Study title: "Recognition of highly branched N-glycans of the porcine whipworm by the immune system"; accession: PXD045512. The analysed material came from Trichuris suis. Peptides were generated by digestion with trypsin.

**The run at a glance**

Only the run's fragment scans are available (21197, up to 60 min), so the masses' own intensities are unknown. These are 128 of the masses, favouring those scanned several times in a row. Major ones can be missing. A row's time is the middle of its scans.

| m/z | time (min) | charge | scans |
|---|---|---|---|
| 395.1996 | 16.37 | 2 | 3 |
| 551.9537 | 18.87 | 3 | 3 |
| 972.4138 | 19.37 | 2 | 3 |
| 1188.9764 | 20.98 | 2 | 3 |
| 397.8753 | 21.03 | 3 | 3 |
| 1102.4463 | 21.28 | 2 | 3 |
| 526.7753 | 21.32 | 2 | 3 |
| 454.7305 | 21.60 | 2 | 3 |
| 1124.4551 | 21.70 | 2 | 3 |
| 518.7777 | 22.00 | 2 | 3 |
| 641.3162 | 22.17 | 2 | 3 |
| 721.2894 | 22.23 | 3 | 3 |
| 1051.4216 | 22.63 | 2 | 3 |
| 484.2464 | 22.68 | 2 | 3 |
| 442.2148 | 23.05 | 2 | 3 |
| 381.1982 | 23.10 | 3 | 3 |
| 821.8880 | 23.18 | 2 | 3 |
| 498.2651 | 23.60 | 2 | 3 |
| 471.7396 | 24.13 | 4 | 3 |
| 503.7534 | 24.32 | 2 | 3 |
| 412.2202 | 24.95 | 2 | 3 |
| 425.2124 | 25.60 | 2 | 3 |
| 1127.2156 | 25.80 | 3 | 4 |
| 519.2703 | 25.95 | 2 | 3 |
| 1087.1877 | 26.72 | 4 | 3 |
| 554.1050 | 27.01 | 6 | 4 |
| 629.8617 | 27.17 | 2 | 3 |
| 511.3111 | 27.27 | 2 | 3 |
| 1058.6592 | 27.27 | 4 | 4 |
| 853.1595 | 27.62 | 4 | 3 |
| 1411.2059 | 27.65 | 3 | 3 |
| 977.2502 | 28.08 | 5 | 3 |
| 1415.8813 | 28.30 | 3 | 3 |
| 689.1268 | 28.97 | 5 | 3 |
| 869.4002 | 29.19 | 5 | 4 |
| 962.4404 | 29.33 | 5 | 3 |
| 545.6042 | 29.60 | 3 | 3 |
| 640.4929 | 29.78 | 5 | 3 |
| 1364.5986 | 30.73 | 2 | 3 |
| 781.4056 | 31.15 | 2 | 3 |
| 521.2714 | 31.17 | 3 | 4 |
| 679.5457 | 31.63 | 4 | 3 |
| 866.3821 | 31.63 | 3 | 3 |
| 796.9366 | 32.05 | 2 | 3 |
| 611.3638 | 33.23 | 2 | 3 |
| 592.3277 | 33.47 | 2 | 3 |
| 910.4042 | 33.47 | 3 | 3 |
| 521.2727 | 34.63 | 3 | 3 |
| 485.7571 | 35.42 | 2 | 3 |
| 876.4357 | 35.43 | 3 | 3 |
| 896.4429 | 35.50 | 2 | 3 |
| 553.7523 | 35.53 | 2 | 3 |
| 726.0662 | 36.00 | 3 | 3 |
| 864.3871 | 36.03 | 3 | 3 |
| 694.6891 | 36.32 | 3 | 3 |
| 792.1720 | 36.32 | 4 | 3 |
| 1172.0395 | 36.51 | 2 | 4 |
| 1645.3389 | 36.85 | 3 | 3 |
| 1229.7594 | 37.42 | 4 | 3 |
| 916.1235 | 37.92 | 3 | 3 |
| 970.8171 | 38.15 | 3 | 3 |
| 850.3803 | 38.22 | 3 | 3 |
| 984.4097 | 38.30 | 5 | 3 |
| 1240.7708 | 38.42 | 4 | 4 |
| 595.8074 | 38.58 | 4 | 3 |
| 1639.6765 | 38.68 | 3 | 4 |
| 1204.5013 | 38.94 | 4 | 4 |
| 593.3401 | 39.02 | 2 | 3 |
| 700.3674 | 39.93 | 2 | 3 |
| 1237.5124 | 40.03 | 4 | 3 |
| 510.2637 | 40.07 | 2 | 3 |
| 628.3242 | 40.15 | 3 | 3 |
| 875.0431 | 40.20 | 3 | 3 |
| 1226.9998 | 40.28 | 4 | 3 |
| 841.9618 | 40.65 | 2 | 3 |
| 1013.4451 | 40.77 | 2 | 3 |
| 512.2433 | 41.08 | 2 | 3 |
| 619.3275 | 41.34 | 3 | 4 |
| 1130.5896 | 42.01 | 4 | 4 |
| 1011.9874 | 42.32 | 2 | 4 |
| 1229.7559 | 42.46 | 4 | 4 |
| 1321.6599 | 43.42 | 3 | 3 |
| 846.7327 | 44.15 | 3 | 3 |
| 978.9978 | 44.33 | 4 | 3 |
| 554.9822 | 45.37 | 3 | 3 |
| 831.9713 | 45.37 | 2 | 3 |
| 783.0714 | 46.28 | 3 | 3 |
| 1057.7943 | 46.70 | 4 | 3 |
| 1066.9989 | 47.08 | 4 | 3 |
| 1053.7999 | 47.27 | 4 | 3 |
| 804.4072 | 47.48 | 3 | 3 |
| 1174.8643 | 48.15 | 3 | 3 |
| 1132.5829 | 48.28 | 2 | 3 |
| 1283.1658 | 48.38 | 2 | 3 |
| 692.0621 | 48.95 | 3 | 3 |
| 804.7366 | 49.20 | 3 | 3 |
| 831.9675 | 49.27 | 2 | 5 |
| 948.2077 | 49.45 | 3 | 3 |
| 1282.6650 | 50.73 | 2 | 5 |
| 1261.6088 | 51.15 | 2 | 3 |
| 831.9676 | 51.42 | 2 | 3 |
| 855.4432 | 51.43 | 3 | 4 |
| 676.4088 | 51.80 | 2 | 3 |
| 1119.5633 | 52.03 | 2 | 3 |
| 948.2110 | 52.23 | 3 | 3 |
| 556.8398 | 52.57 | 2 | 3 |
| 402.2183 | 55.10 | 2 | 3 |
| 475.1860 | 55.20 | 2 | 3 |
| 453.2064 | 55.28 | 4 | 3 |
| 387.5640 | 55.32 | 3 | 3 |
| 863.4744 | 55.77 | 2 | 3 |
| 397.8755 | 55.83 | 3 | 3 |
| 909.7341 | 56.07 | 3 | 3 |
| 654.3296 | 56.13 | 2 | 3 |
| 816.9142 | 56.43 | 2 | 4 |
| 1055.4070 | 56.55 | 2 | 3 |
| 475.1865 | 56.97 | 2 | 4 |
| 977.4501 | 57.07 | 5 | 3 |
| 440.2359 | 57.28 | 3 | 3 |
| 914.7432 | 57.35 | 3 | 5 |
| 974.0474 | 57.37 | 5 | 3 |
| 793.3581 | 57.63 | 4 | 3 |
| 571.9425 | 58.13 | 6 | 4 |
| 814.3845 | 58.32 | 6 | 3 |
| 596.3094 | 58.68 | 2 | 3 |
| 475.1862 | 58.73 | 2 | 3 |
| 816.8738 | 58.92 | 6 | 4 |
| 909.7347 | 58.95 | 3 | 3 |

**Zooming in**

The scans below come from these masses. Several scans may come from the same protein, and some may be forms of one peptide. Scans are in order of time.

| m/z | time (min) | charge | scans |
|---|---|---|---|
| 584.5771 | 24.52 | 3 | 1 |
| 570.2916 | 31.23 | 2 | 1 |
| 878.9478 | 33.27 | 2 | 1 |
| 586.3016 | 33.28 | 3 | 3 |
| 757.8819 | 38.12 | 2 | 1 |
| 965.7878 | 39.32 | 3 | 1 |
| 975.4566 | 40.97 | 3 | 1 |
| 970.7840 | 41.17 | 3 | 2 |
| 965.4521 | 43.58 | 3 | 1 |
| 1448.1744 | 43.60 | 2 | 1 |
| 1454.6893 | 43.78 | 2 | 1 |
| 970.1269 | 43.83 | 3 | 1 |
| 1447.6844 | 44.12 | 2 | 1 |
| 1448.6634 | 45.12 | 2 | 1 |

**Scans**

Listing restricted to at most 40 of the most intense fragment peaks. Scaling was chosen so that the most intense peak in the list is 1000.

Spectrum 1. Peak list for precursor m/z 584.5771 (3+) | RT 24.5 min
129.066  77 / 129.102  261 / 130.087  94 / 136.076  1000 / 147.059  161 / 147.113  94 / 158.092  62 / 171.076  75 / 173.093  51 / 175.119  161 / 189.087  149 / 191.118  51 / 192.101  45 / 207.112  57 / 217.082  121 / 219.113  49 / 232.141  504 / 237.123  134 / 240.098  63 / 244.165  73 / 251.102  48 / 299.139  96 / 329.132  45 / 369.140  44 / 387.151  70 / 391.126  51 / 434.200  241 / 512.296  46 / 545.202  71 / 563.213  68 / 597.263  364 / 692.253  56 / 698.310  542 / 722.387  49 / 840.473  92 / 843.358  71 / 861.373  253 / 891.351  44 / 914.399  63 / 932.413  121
Ion assignments:
175.119,y1
232.141,y2
434.200,y4
597.263,y5
698.310,y6
861.373,y7
932.413,y8
217.082,b2
391.126,b3
563.213,b5
692.253,b6
891.351,b8
158.092,y1-NH3
843.358,y7-H2O
914.399,y8-H2O
545.202,b5-H2O
189.087,a2
173.093,int. TA
251.102,int. YS
136.076,immonium Y
ID: SEC(+71.04)TAEQAYTYSDGR 0.90

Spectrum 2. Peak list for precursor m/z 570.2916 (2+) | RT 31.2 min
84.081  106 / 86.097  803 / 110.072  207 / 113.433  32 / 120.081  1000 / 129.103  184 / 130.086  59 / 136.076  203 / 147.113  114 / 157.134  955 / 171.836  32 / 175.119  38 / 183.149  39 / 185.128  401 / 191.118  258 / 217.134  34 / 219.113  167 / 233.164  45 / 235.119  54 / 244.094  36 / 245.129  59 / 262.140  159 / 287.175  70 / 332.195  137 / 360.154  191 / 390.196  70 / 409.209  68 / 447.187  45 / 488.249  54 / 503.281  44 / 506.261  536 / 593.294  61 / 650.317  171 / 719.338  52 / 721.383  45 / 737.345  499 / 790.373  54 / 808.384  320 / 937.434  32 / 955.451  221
Ion assignments:
147.113,y1
262.140,y2
409.209,y3
506.261,y4
593.294,y5
650.317,y6
737.345,y7
808.384,y8
955.451,y9
185.128,b2
332.195,b3
129.103,y1-H2O
130.086,y1-NH3
488.249,y4-H2O
719.338,y7-H2O
790.373,y8-H2O
937.434,y9-H2O
157.134,a2
191.118,int. FA-CO
217.134,int. PF-CO
219.113,int. FA
245.129,int. PF
360.154,int. PFD
447.187,int. SPFD
84.081,immonium K-NH3
86.097,immonium L/I
120.081,immonium F
ID: AIFASGSPFDK 0.99

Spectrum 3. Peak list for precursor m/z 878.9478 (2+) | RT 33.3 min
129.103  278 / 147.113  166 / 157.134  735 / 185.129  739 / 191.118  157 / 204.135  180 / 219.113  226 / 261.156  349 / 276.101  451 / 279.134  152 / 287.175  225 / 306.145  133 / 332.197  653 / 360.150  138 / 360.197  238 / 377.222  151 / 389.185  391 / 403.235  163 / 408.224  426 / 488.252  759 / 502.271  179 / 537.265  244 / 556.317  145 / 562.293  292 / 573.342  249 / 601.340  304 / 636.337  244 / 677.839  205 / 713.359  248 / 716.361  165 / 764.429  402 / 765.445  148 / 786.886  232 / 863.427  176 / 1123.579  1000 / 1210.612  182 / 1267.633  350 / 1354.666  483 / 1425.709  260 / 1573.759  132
Relative to scan 2, this peptide measures about 617.31 Da heavier. Recurring here: scan 2's b2, b3 and y1. Moved by the same mass: scan 2's y4 to 1123.579 (y10 here), y5 to 1210.612 (y11 here), y6 to 1267.633 (y12 here), y7 to 1354.666 (y13 here), y8 to 1425.709 (y14 here).
Ion assignments:
147.113,y1
204.135,y2
261.156,y3
408.224,y4
537.265,y5
636.337,y6
764.429,y7
1123.579,y10
562.293,y10^2
1210.612,y11
1267.633,y12
1354.666,y13
677.839,y13^2
1425.709,y14
713.359,y14^2
786.886,y15^2
185.129,b2
332.197,b3
403.235,b4
129.103,y1-H2O
157.134,a2
191.118,int. FA-CO
219.113,int. FA
306.145,int. FAS
389.185,int. GSPF
488.252,int. PFDK
716.361,int. PFDKVE
ID: AIFASGSPFDKVEFGGK 0.99

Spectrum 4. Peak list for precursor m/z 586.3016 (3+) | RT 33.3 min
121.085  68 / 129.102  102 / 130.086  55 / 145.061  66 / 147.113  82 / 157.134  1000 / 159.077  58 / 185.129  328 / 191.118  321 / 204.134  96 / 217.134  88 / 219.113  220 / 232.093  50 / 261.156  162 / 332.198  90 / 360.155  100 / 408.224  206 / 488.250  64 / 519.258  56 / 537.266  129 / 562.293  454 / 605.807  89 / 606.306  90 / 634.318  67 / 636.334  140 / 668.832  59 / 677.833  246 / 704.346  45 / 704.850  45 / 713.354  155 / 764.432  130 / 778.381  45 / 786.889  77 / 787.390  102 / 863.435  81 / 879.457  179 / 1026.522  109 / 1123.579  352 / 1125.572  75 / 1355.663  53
The same neutral mass as scan 3, in a different charge state and at about the same time. Recurring here: that scan's y5, y6, y7, y10, y10^2, y13^2, y14^2 and y15^2.
Ion assignments:
147.113,y1
204.134,y2
261.156,y3
408.224,y4
537.266,y5
636.334,y6
764.432,y7
879.457,y8
1026.522,y9
1123.579,y10
562.293,y10^2
605.807,y11^2
677.833,y13^2
713.354,y14^2
786.889,y15^2
185.129,b2
332.198,b3
634.318,b7
129.102,y1-H2O
130.086,y1-NH3
519.258,y5-H2O
668.832,y13-H2O^2
704.346,y14-H2O^2
778.381,y15-NH3^2
157.134,a2
145.061,int. SG
159.077,int. AS
191.118,int. FA-CO
219.113,int. FA
232.093,int. SGS
360.155,int. PFD
488.250,int. PFDK
606.306,y11^2 isotope
704.850,y14-H2O^2 isotope
787.390,y15^2 isotope
ID: AIFASGSPFDKVEFGGK 0.99

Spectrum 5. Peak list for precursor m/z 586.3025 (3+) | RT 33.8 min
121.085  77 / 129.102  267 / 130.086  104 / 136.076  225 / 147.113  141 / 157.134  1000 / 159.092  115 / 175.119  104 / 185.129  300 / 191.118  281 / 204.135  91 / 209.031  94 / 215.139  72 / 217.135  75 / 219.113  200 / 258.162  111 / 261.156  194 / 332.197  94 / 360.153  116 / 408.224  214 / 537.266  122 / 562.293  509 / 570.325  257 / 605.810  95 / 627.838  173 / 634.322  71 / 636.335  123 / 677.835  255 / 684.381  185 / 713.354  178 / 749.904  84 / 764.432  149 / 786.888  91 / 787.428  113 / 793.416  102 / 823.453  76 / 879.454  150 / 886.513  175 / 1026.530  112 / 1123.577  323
The same precursor as scan 4. The peaks in common include that scan's y8, y9, y10, y10^2, y11^2, y13^2, y14^2 and y15^2.
Ion assignments:
147.113,y1
204.135,y2
261.156,y3
408.224,y4
537.266,y5
636.335,y6
764.432,y7
879.454,y8
1026.530,y9
1123.577,y10
562.293,y10^2
605.810,y11^2
677.835,y13^2
713.354,y14^2
786.888,y15^2
185.129,b2
332.197,b3
634.322,b7
129.102,y1-H2O
130.086,y1-NH3
157.134,a2
191.118,int. FA-CO
219.113,int. FA
360.153,int. PFD
ID: AIFASGSPFDKVEFGGK 0.99

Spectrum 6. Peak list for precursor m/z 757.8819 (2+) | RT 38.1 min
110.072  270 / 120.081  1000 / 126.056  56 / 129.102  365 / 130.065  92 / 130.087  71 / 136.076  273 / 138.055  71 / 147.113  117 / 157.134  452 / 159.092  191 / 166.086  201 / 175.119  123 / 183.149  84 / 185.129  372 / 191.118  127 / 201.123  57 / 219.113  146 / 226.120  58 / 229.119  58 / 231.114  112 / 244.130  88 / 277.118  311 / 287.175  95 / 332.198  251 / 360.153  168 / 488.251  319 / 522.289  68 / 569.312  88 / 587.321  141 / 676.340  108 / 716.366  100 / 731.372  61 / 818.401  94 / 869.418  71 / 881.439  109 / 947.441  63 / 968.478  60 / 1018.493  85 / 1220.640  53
Against scan 3, this peptide measures about 242.13 Da lighter. Shared peaks include scan 3's b2 and b3. Shifted by that mass: that scan's y4 to 166.086 (y1 here), y7 to 522.289 (y4 here), y10 to 881.439 (y7 here), y11 to 968.478 (y8 here).
Ion assignments:
166.086,y1
522.289,y4
881.439,y7
968.478,y8
185.129,b2
332.198,b3
731.372,b8
1220.640,b12
277.118,y2-H2O
157.134,a2
191.118,int. FA-CO
201.123,int. VE-CO
219.113,int. FA
229.119,int. VE
244.130,int. DK
360.153,int. PFD
488.251,int. PFDK
587.321,int. PFDKV
716.366,int. PFDKVE
120.081,immonium F
ID: AIFASGSPFDKVEF 0.99

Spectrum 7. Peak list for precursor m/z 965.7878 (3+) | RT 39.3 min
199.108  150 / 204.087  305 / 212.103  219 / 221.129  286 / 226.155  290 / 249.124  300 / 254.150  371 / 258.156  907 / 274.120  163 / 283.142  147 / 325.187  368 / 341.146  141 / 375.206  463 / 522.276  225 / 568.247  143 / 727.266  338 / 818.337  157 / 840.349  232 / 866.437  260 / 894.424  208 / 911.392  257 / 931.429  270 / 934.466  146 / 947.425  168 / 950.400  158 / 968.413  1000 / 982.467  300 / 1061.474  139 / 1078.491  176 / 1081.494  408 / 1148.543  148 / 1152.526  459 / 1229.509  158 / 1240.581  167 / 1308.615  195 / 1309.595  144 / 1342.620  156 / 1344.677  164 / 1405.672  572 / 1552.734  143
Ion assignments:
727.266,y5
840.349,y6
911.392,y7
968.413,y8
1081.494,y9
1152.526,y10
1308.615,y12
1405.672,y13
1552.734,y14
249.124,b2
1229.509,b11
1342.620,b12
258.156,y2-H2O
950.400,y8-H2O
568.247,y10-NH3^2
221.129,a2
254.150,int. PGV
274.120,int. IC(+57.02)
325.187,int. PGVA
ID: TFYPGQGNNSYIFPGVALGAIC(+57.02)C(+57.02)MTR via the M+1 peak 0.90

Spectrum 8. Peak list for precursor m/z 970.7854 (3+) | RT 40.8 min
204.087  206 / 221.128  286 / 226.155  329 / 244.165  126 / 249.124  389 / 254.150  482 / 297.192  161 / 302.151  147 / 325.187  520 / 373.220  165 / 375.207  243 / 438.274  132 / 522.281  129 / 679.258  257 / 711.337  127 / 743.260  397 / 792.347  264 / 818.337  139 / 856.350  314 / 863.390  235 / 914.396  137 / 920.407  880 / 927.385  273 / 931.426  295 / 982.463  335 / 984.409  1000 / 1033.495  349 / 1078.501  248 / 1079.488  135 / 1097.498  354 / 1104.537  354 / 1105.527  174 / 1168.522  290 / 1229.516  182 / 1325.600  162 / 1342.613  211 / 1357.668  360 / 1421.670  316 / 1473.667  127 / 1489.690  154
Ion assignments:
743.260,y5
856.350,y6
927.385,y7
984.409,y8
1097.498,y9
1168.522,y10
1421.670,y13
711.337,y13^2
249.124,b2
1229.516,b11
1342.613,b12
1489.690,b13
792.347,y6-CH4SO
863.390,y7-CH4SO
920.407,y8-CH4SO
1033.495,y9-CH4SO
1079.488,y9-H2O
1104.537,y10-CH4SO
1357.668,y13-CH4SO
1325.600,b12-NH3
221.128,a2
254.150,int. PGV
302.151,int. FPG
325.187,int. PGVA
438.274,int. PGVAL
ID: TFYPGQGNNSYIFPGVALGAIC(+57.02)C(+57.02)M(+15.99)TR 0.90

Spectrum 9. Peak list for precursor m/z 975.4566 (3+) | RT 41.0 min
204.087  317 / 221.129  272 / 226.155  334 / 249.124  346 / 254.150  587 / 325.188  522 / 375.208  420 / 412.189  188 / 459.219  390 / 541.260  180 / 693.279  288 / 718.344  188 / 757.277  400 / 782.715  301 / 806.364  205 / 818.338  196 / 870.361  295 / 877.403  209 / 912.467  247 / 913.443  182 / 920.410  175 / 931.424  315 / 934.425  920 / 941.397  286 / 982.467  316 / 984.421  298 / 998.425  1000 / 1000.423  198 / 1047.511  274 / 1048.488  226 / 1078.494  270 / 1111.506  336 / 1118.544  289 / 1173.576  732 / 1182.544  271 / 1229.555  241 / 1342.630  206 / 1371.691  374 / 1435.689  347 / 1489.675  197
Ion assignments:
757.277,y5
870.361,y6
941.397,y7
998.425,y8
1111.506,y9
1182.544,y10
1435.689,y13
718.344,y13^2
249.124,b2
412.189,b3
1342.630,b12
1489.675,b13
693.279,y5-CH4SO
806.364,y6-CH4SO
877.403,y7-CH4SO
934.425,y8-CH4SO
1047.511,y9-CH4SO
1118.544,y10-CH4SO
1371.691,y13-CH4SO
1078.494,y19-H2O^2
221.129,a2
254.150,int. PGV
325.188,int. PGVA
ID: TFYPGQGNNSYIFPGVALGAIC(+57.02)C(+71.04)M(+15.99)TR 0.40

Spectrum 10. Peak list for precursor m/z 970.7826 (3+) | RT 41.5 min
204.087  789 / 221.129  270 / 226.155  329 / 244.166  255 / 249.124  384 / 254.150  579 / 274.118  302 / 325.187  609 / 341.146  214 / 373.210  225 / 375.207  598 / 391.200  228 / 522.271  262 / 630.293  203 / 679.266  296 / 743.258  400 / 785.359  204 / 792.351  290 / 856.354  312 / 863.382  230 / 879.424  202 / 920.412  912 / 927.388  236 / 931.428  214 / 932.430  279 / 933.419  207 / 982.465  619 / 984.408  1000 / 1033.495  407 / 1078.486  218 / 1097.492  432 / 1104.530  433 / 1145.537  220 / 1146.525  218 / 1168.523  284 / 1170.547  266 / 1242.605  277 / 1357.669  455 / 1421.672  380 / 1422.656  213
Same precursor as scan 8. Recurring here: scan 8's b2, y5, y6, y7, y8, y9, y10 and y13.
Ion assignments:
743.258,y5
856.354,y6
927.388,y7
984.408,y8
1097.492,y9
1168.523,y10
1421.672,y13
249.124,b2
679.266,y5-CH4SO
792.351,y6-CH4SO
863.382,y7-CH4SO
920.412,y8-CH4SO
1033.495,y9-CH4SO
1104.530,y10-CH4SO
1357.669,y13-CH4SO
221.129,a2
254.150,int. PGV
325.187,int. PGVA
ID: TFYPGQGNNSYIFPGVALGAIC(+57.02)C(+57.02)M(+15.99)TR 0.90

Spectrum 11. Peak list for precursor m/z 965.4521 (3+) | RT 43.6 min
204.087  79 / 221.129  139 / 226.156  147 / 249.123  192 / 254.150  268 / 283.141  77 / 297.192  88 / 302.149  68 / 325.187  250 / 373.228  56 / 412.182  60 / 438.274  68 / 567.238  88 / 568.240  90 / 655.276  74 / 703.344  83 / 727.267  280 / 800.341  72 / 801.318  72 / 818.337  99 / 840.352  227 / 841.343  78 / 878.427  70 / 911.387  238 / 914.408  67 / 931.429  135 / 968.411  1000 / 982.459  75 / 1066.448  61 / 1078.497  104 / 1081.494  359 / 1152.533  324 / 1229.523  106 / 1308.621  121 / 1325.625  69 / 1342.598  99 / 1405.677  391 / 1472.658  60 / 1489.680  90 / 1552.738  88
Against scan 10, the neutral mass is about 15.99 Da lighter. Shared peaks include scan 10's b2. Shifted by that mass: scan 10's y5 to 727.267, y6 to 840.352, y7 to 911.387, y8 to 968.411, y9 to 1081.494.
Ion assignments:
567.238,y4
727.267,y5
840.352,y6
911.387,y7
968.411,y8
1081.494,y9
1152.533,y10
1308.621,y12
1405.677,y13
703.344,y13^2
1552.738,y14
249.123,b2
412.182,b3
1066.448,b10
1229.523,b11
1342.598,b12
1489.680,b13
1472.658,b13-NH3
221.129,a2
254.150,int. PGV
283.141,int. PGQ
302.149,int. FPG
325.187,int. PGVA
438.274,int. PGVAL
ID: TFYPGQGNNSYIFPGVALGAIC(+57.02)C(+57.02)MTR 0.99

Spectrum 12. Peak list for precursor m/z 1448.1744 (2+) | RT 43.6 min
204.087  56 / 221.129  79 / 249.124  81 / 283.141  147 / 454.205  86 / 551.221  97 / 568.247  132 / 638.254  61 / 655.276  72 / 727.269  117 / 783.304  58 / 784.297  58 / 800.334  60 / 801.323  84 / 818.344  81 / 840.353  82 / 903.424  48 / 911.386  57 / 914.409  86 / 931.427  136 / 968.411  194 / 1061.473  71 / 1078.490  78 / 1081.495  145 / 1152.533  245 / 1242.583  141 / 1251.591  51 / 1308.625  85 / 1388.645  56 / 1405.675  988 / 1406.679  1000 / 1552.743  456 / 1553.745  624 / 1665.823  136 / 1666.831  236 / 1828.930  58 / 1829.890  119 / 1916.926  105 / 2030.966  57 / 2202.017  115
Ion assignments:
727.269,y5
840.353,y6
911.386,y7
968.411,y8
1081.495,y9
1152.533,y10
1251.591,y11
1308.625,y12
1405.675,y13
1552.743,y14
1665.823,y15
2030.966,y18
2202.017,y20
1242.583,y23^2
249.124,b2
1388.645,y13-NH3
221.129,a2
283.141,int. PGQ
454.205,int. PGQGN
1406.679,y13 isotope
1553.745,y14 isotope
1666.831,y15 isotope
ID: TFYPGQGNN(+0.98)SYIFPGVALGAIC(+57.02)C(+57.02)MTR 0.40 / TFYPGQGN(+0.98)NSYIFPGVALGAIC(+57.02)C(+57.02)MTR 0.15
Too few site-determining ions to place the modification firmly.

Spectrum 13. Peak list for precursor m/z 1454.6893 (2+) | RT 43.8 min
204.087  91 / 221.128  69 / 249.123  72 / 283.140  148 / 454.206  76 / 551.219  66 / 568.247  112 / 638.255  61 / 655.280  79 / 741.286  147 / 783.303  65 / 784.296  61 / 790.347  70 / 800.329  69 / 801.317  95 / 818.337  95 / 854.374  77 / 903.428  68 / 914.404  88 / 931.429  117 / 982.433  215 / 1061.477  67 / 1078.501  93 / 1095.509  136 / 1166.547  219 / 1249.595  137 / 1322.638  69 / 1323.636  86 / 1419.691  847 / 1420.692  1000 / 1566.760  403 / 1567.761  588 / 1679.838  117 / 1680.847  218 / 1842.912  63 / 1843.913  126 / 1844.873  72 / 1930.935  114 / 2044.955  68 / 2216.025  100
Ion assignments:
741.286,y5
854.374,y6
982.433,y8
1095.509,y9
1166.547,y10
1322.638,y12
1419.691,y13
1566.760,y14
1679.838,y15
1842.912,y16
249.123,b2
221.128,a2
283.140,int. PGQ
454.206,int. PGQGN
568.247,int. PGQGNN
1323.636,y12 isotope
1420.692,y13 isotope
1567.761,y14 isotope
1680.847,y15 isotope
1843.913,y16 isotope
ID: TFYPGQGNNSYIFPGVALGAIC(+57.02)C(+71.04)MTR 0.35

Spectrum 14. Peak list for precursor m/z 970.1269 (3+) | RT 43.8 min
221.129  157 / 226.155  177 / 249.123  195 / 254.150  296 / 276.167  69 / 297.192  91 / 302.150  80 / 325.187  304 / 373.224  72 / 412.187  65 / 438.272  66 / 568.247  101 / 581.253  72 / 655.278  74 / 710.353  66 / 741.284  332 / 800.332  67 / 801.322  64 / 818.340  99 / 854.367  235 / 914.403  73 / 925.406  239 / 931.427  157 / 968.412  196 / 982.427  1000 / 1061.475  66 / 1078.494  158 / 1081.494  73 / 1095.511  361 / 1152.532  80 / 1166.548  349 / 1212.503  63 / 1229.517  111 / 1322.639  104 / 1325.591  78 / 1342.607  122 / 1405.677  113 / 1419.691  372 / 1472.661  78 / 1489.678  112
Relative to scan 11, the neutral mass is about 14.02 Da heavier. The peaks in common include that scan's b2, b3, b11, b12 and b13. Shifted by that mass: scan 11's y4 to 581.253, y5 to 741.284, y6 to 854.367, y7 to 925.406, y8 to 982.427.
Ion assignments:
276.167,y2
581.253,y4
741.284,y5
854.367,y6
925.406,y7
982.427,y8
1095.511,y9
1166.548,y10
1322.639,y12
1419.691,y13
710.353,y13^2
249.123,b2
412.187,b3
1229.517,b11
1342.607,b12
1489.678,b13
1078.494,y9-NH3
1212.503,b11-NH3
1325.591,b12-NH3
1472.661,b13-NH3
221.129,a2
254.150,int. PGV
302.150,int. FPG
325.187,int. PGVA
438.272,int. PGVAL
568.247,int. PGQGNN
ID: TFYPGQGNNSYIFPGVALGAIC(+57.02)C(+71.04)MTR 0.75

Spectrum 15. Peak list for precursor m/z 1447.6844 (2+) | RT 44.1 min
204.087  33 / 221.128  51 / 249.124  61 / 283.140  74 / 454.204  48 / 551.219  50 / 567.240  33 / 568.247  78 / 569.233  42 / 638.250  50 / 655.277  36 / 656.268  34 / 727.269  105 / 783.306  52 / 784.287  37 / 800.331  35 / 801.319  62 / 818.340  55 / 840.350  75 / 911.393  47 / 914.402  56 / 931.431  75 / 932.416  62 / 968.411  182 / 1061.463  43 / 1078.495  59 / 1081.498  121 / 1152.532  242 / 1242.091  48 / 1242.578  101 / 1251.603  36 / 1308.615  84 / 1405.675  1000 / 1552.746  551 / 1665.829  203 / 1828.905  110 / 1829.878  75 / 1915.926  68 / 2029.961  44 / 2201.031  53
The same neutral mass as scan 11, in a different charge state. The peaks in common include scan 11's y6, y7, y8, y9, y10, y12, y13 and y14.
Ion assignments:
567.240,y4
727.269,y5
840.350,y6
911.393,y7
968.411,y8
1081.498,y9
1152.532,y10
1251.603,y11
1308.615,y12
1405.675,y13
1552.746,y14
1665.829,y15
1828.905,y16
1915.926,y17
2029.961,y18
2201.031,y20
1242.091,y23^2
249.124,b2
221.128,a2
283.140,int. PGQ
454.204,int. PGQGN
568.247,int. PGQGNN
ID: TFYPGQGNNSYIFPGVALGAIC(+57.02)C(+57.02)MTR 0.90

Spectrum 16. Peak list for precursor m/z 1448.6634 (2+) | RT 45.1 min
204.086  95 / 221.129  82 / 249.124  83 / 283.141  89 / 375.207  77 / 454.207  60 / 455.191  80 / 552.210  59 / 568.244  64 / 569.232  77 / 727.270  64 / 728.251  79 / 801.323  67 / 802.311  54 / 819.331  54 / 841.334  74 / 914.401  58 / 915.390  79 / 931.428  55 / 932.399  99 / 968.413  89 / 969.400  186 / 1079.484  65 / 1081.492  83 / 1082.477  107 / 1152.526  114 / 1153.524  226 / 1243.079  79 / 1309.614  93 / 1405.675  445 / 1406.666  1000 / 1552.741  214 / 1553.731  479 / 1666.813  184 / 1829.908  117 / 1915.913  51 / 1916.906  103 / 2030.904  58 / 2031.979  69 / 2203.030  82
Ion assignments:
727.270,y5
968.413,y8
1081.492,y9
1152.526,y10
1405.675,y13
1552.741,y14
1915.913,y17
249.124,b2
221.129,a2
283.141,int. PGQ
454.207,int. PGQGN
569.232,int. PGQGNN(+0.98)
1153.524,y10 isotope
1916.906,y17 isotope
ID: TFYPGQGNN(+0.98)SYIFPGVALGAIC(+57.02)C(+57.02)MTR via the M+1 peak 0.40 / TFYPGQGN(+0.98)NSYIFPGVALGAIC(+57.02)C(+57.02)MTR via the M+1 peak 0.35 / TFYPGQ(+0.98)GNNSYIFPGVALGAIC(+57.02)C(+57.02)MTR via the M+1 peak 0.10 / TFYPGQGNNSYIFPGVALGAIC(+57.02)C(+57.02)MTR via the M+2 peak 0.05
A deamidated peptide is hard to tell from a heavier isotope of the unmodified one.

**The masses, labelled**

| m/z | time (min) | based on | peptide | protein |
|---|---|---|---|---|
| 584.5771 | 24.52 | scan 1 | SEC(+71.04)TAEQAYTYSDGR | Malic enzyme (A0A085NL52) |
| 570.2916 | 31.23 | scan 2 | AIFASGSPFDK | Malic enzyme (A0A085NL52) |
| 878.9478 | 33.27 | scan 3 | AIFASGSPFDKVEFGGK | Malic enzyme (A0A085NL52) |
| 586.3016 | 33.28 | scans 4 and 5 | AIFASGSPFDKVEFGGK | Malic enzyme (A0A085NL52) |
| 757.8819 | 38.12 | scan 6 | AIFASGSPFDKVEF | Malic enzyme (A0A085NL52) |
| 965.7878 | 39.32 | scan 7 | TFYPGQGNNSYIFPGVALGAIC(+57.02)C(+57.02)MTR via the M+1 peak | Malic enzyme (A0A085NL52) |
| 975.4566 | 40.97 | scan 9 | TFYPGQGNNSYIFPGVALGAIC(+57.02)C(+71.04)M(+15.99)TR (only a guess) | Malic enzyme (A0A085NL52), if the peptide is right |
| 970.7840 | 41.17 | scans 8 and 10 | TFYPGQGNNSYIFPGVALGAIC(+57.02)C(+57.02)M(+15.99)TR | Malic enzyme (A0A085NL52) |
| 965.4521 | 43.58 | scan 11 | TFYPGQGNNSYIFPGVALGAIC(+57.02)C(+57.02)MTR | Malic enzyme (A0A085NL52) |
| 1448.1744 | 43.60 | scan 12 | TFYPGQGNN(+0.98)SYIFPGVALGAIC(+57.02)C(+57.02)MTR (only a guess) | Malic enzyme (A0A085NL52), if the peptide is right |
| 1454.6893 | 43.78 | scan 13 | TFYPGQGNNSYIFPGVALGAIC(+57.02)C(+71.04)MTR (only a guess) | Malic enzyme (A0A085NL52), if the peptide is right |
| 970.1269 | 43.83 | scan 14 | TFYPGQGNNSYIFPGVALGAIC(+57.02)C(+71.04)MTR (uncertain) | Malic enzyme (A0A085NL52), if the peptide is right |
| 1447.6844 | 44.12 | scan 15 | TFYPGQGNNSYIFPGVALGAIC(+57.02)C(+57.02)MTR | Malic enzyme (A0A085NL52) |
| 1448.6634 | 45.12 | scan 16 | TFYPGQGNN(+0.98)SYIFPGVALGAIC(+57.02)C(+57.02)MTR via the M+1 peak (uncertain) | Malic enzyme (A0A085NL52) |

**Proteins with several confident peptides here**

- Scans 1, 2, 3, 4, 5, 6, 7, 8, 10, 11, 15 and 16: 5 peptides of Malic enzyme (M514_03287, A0A085NL52). These scans cover residues 442-499 of its 591 residues. Scans 9, 12, 13 and 14 may belong here too.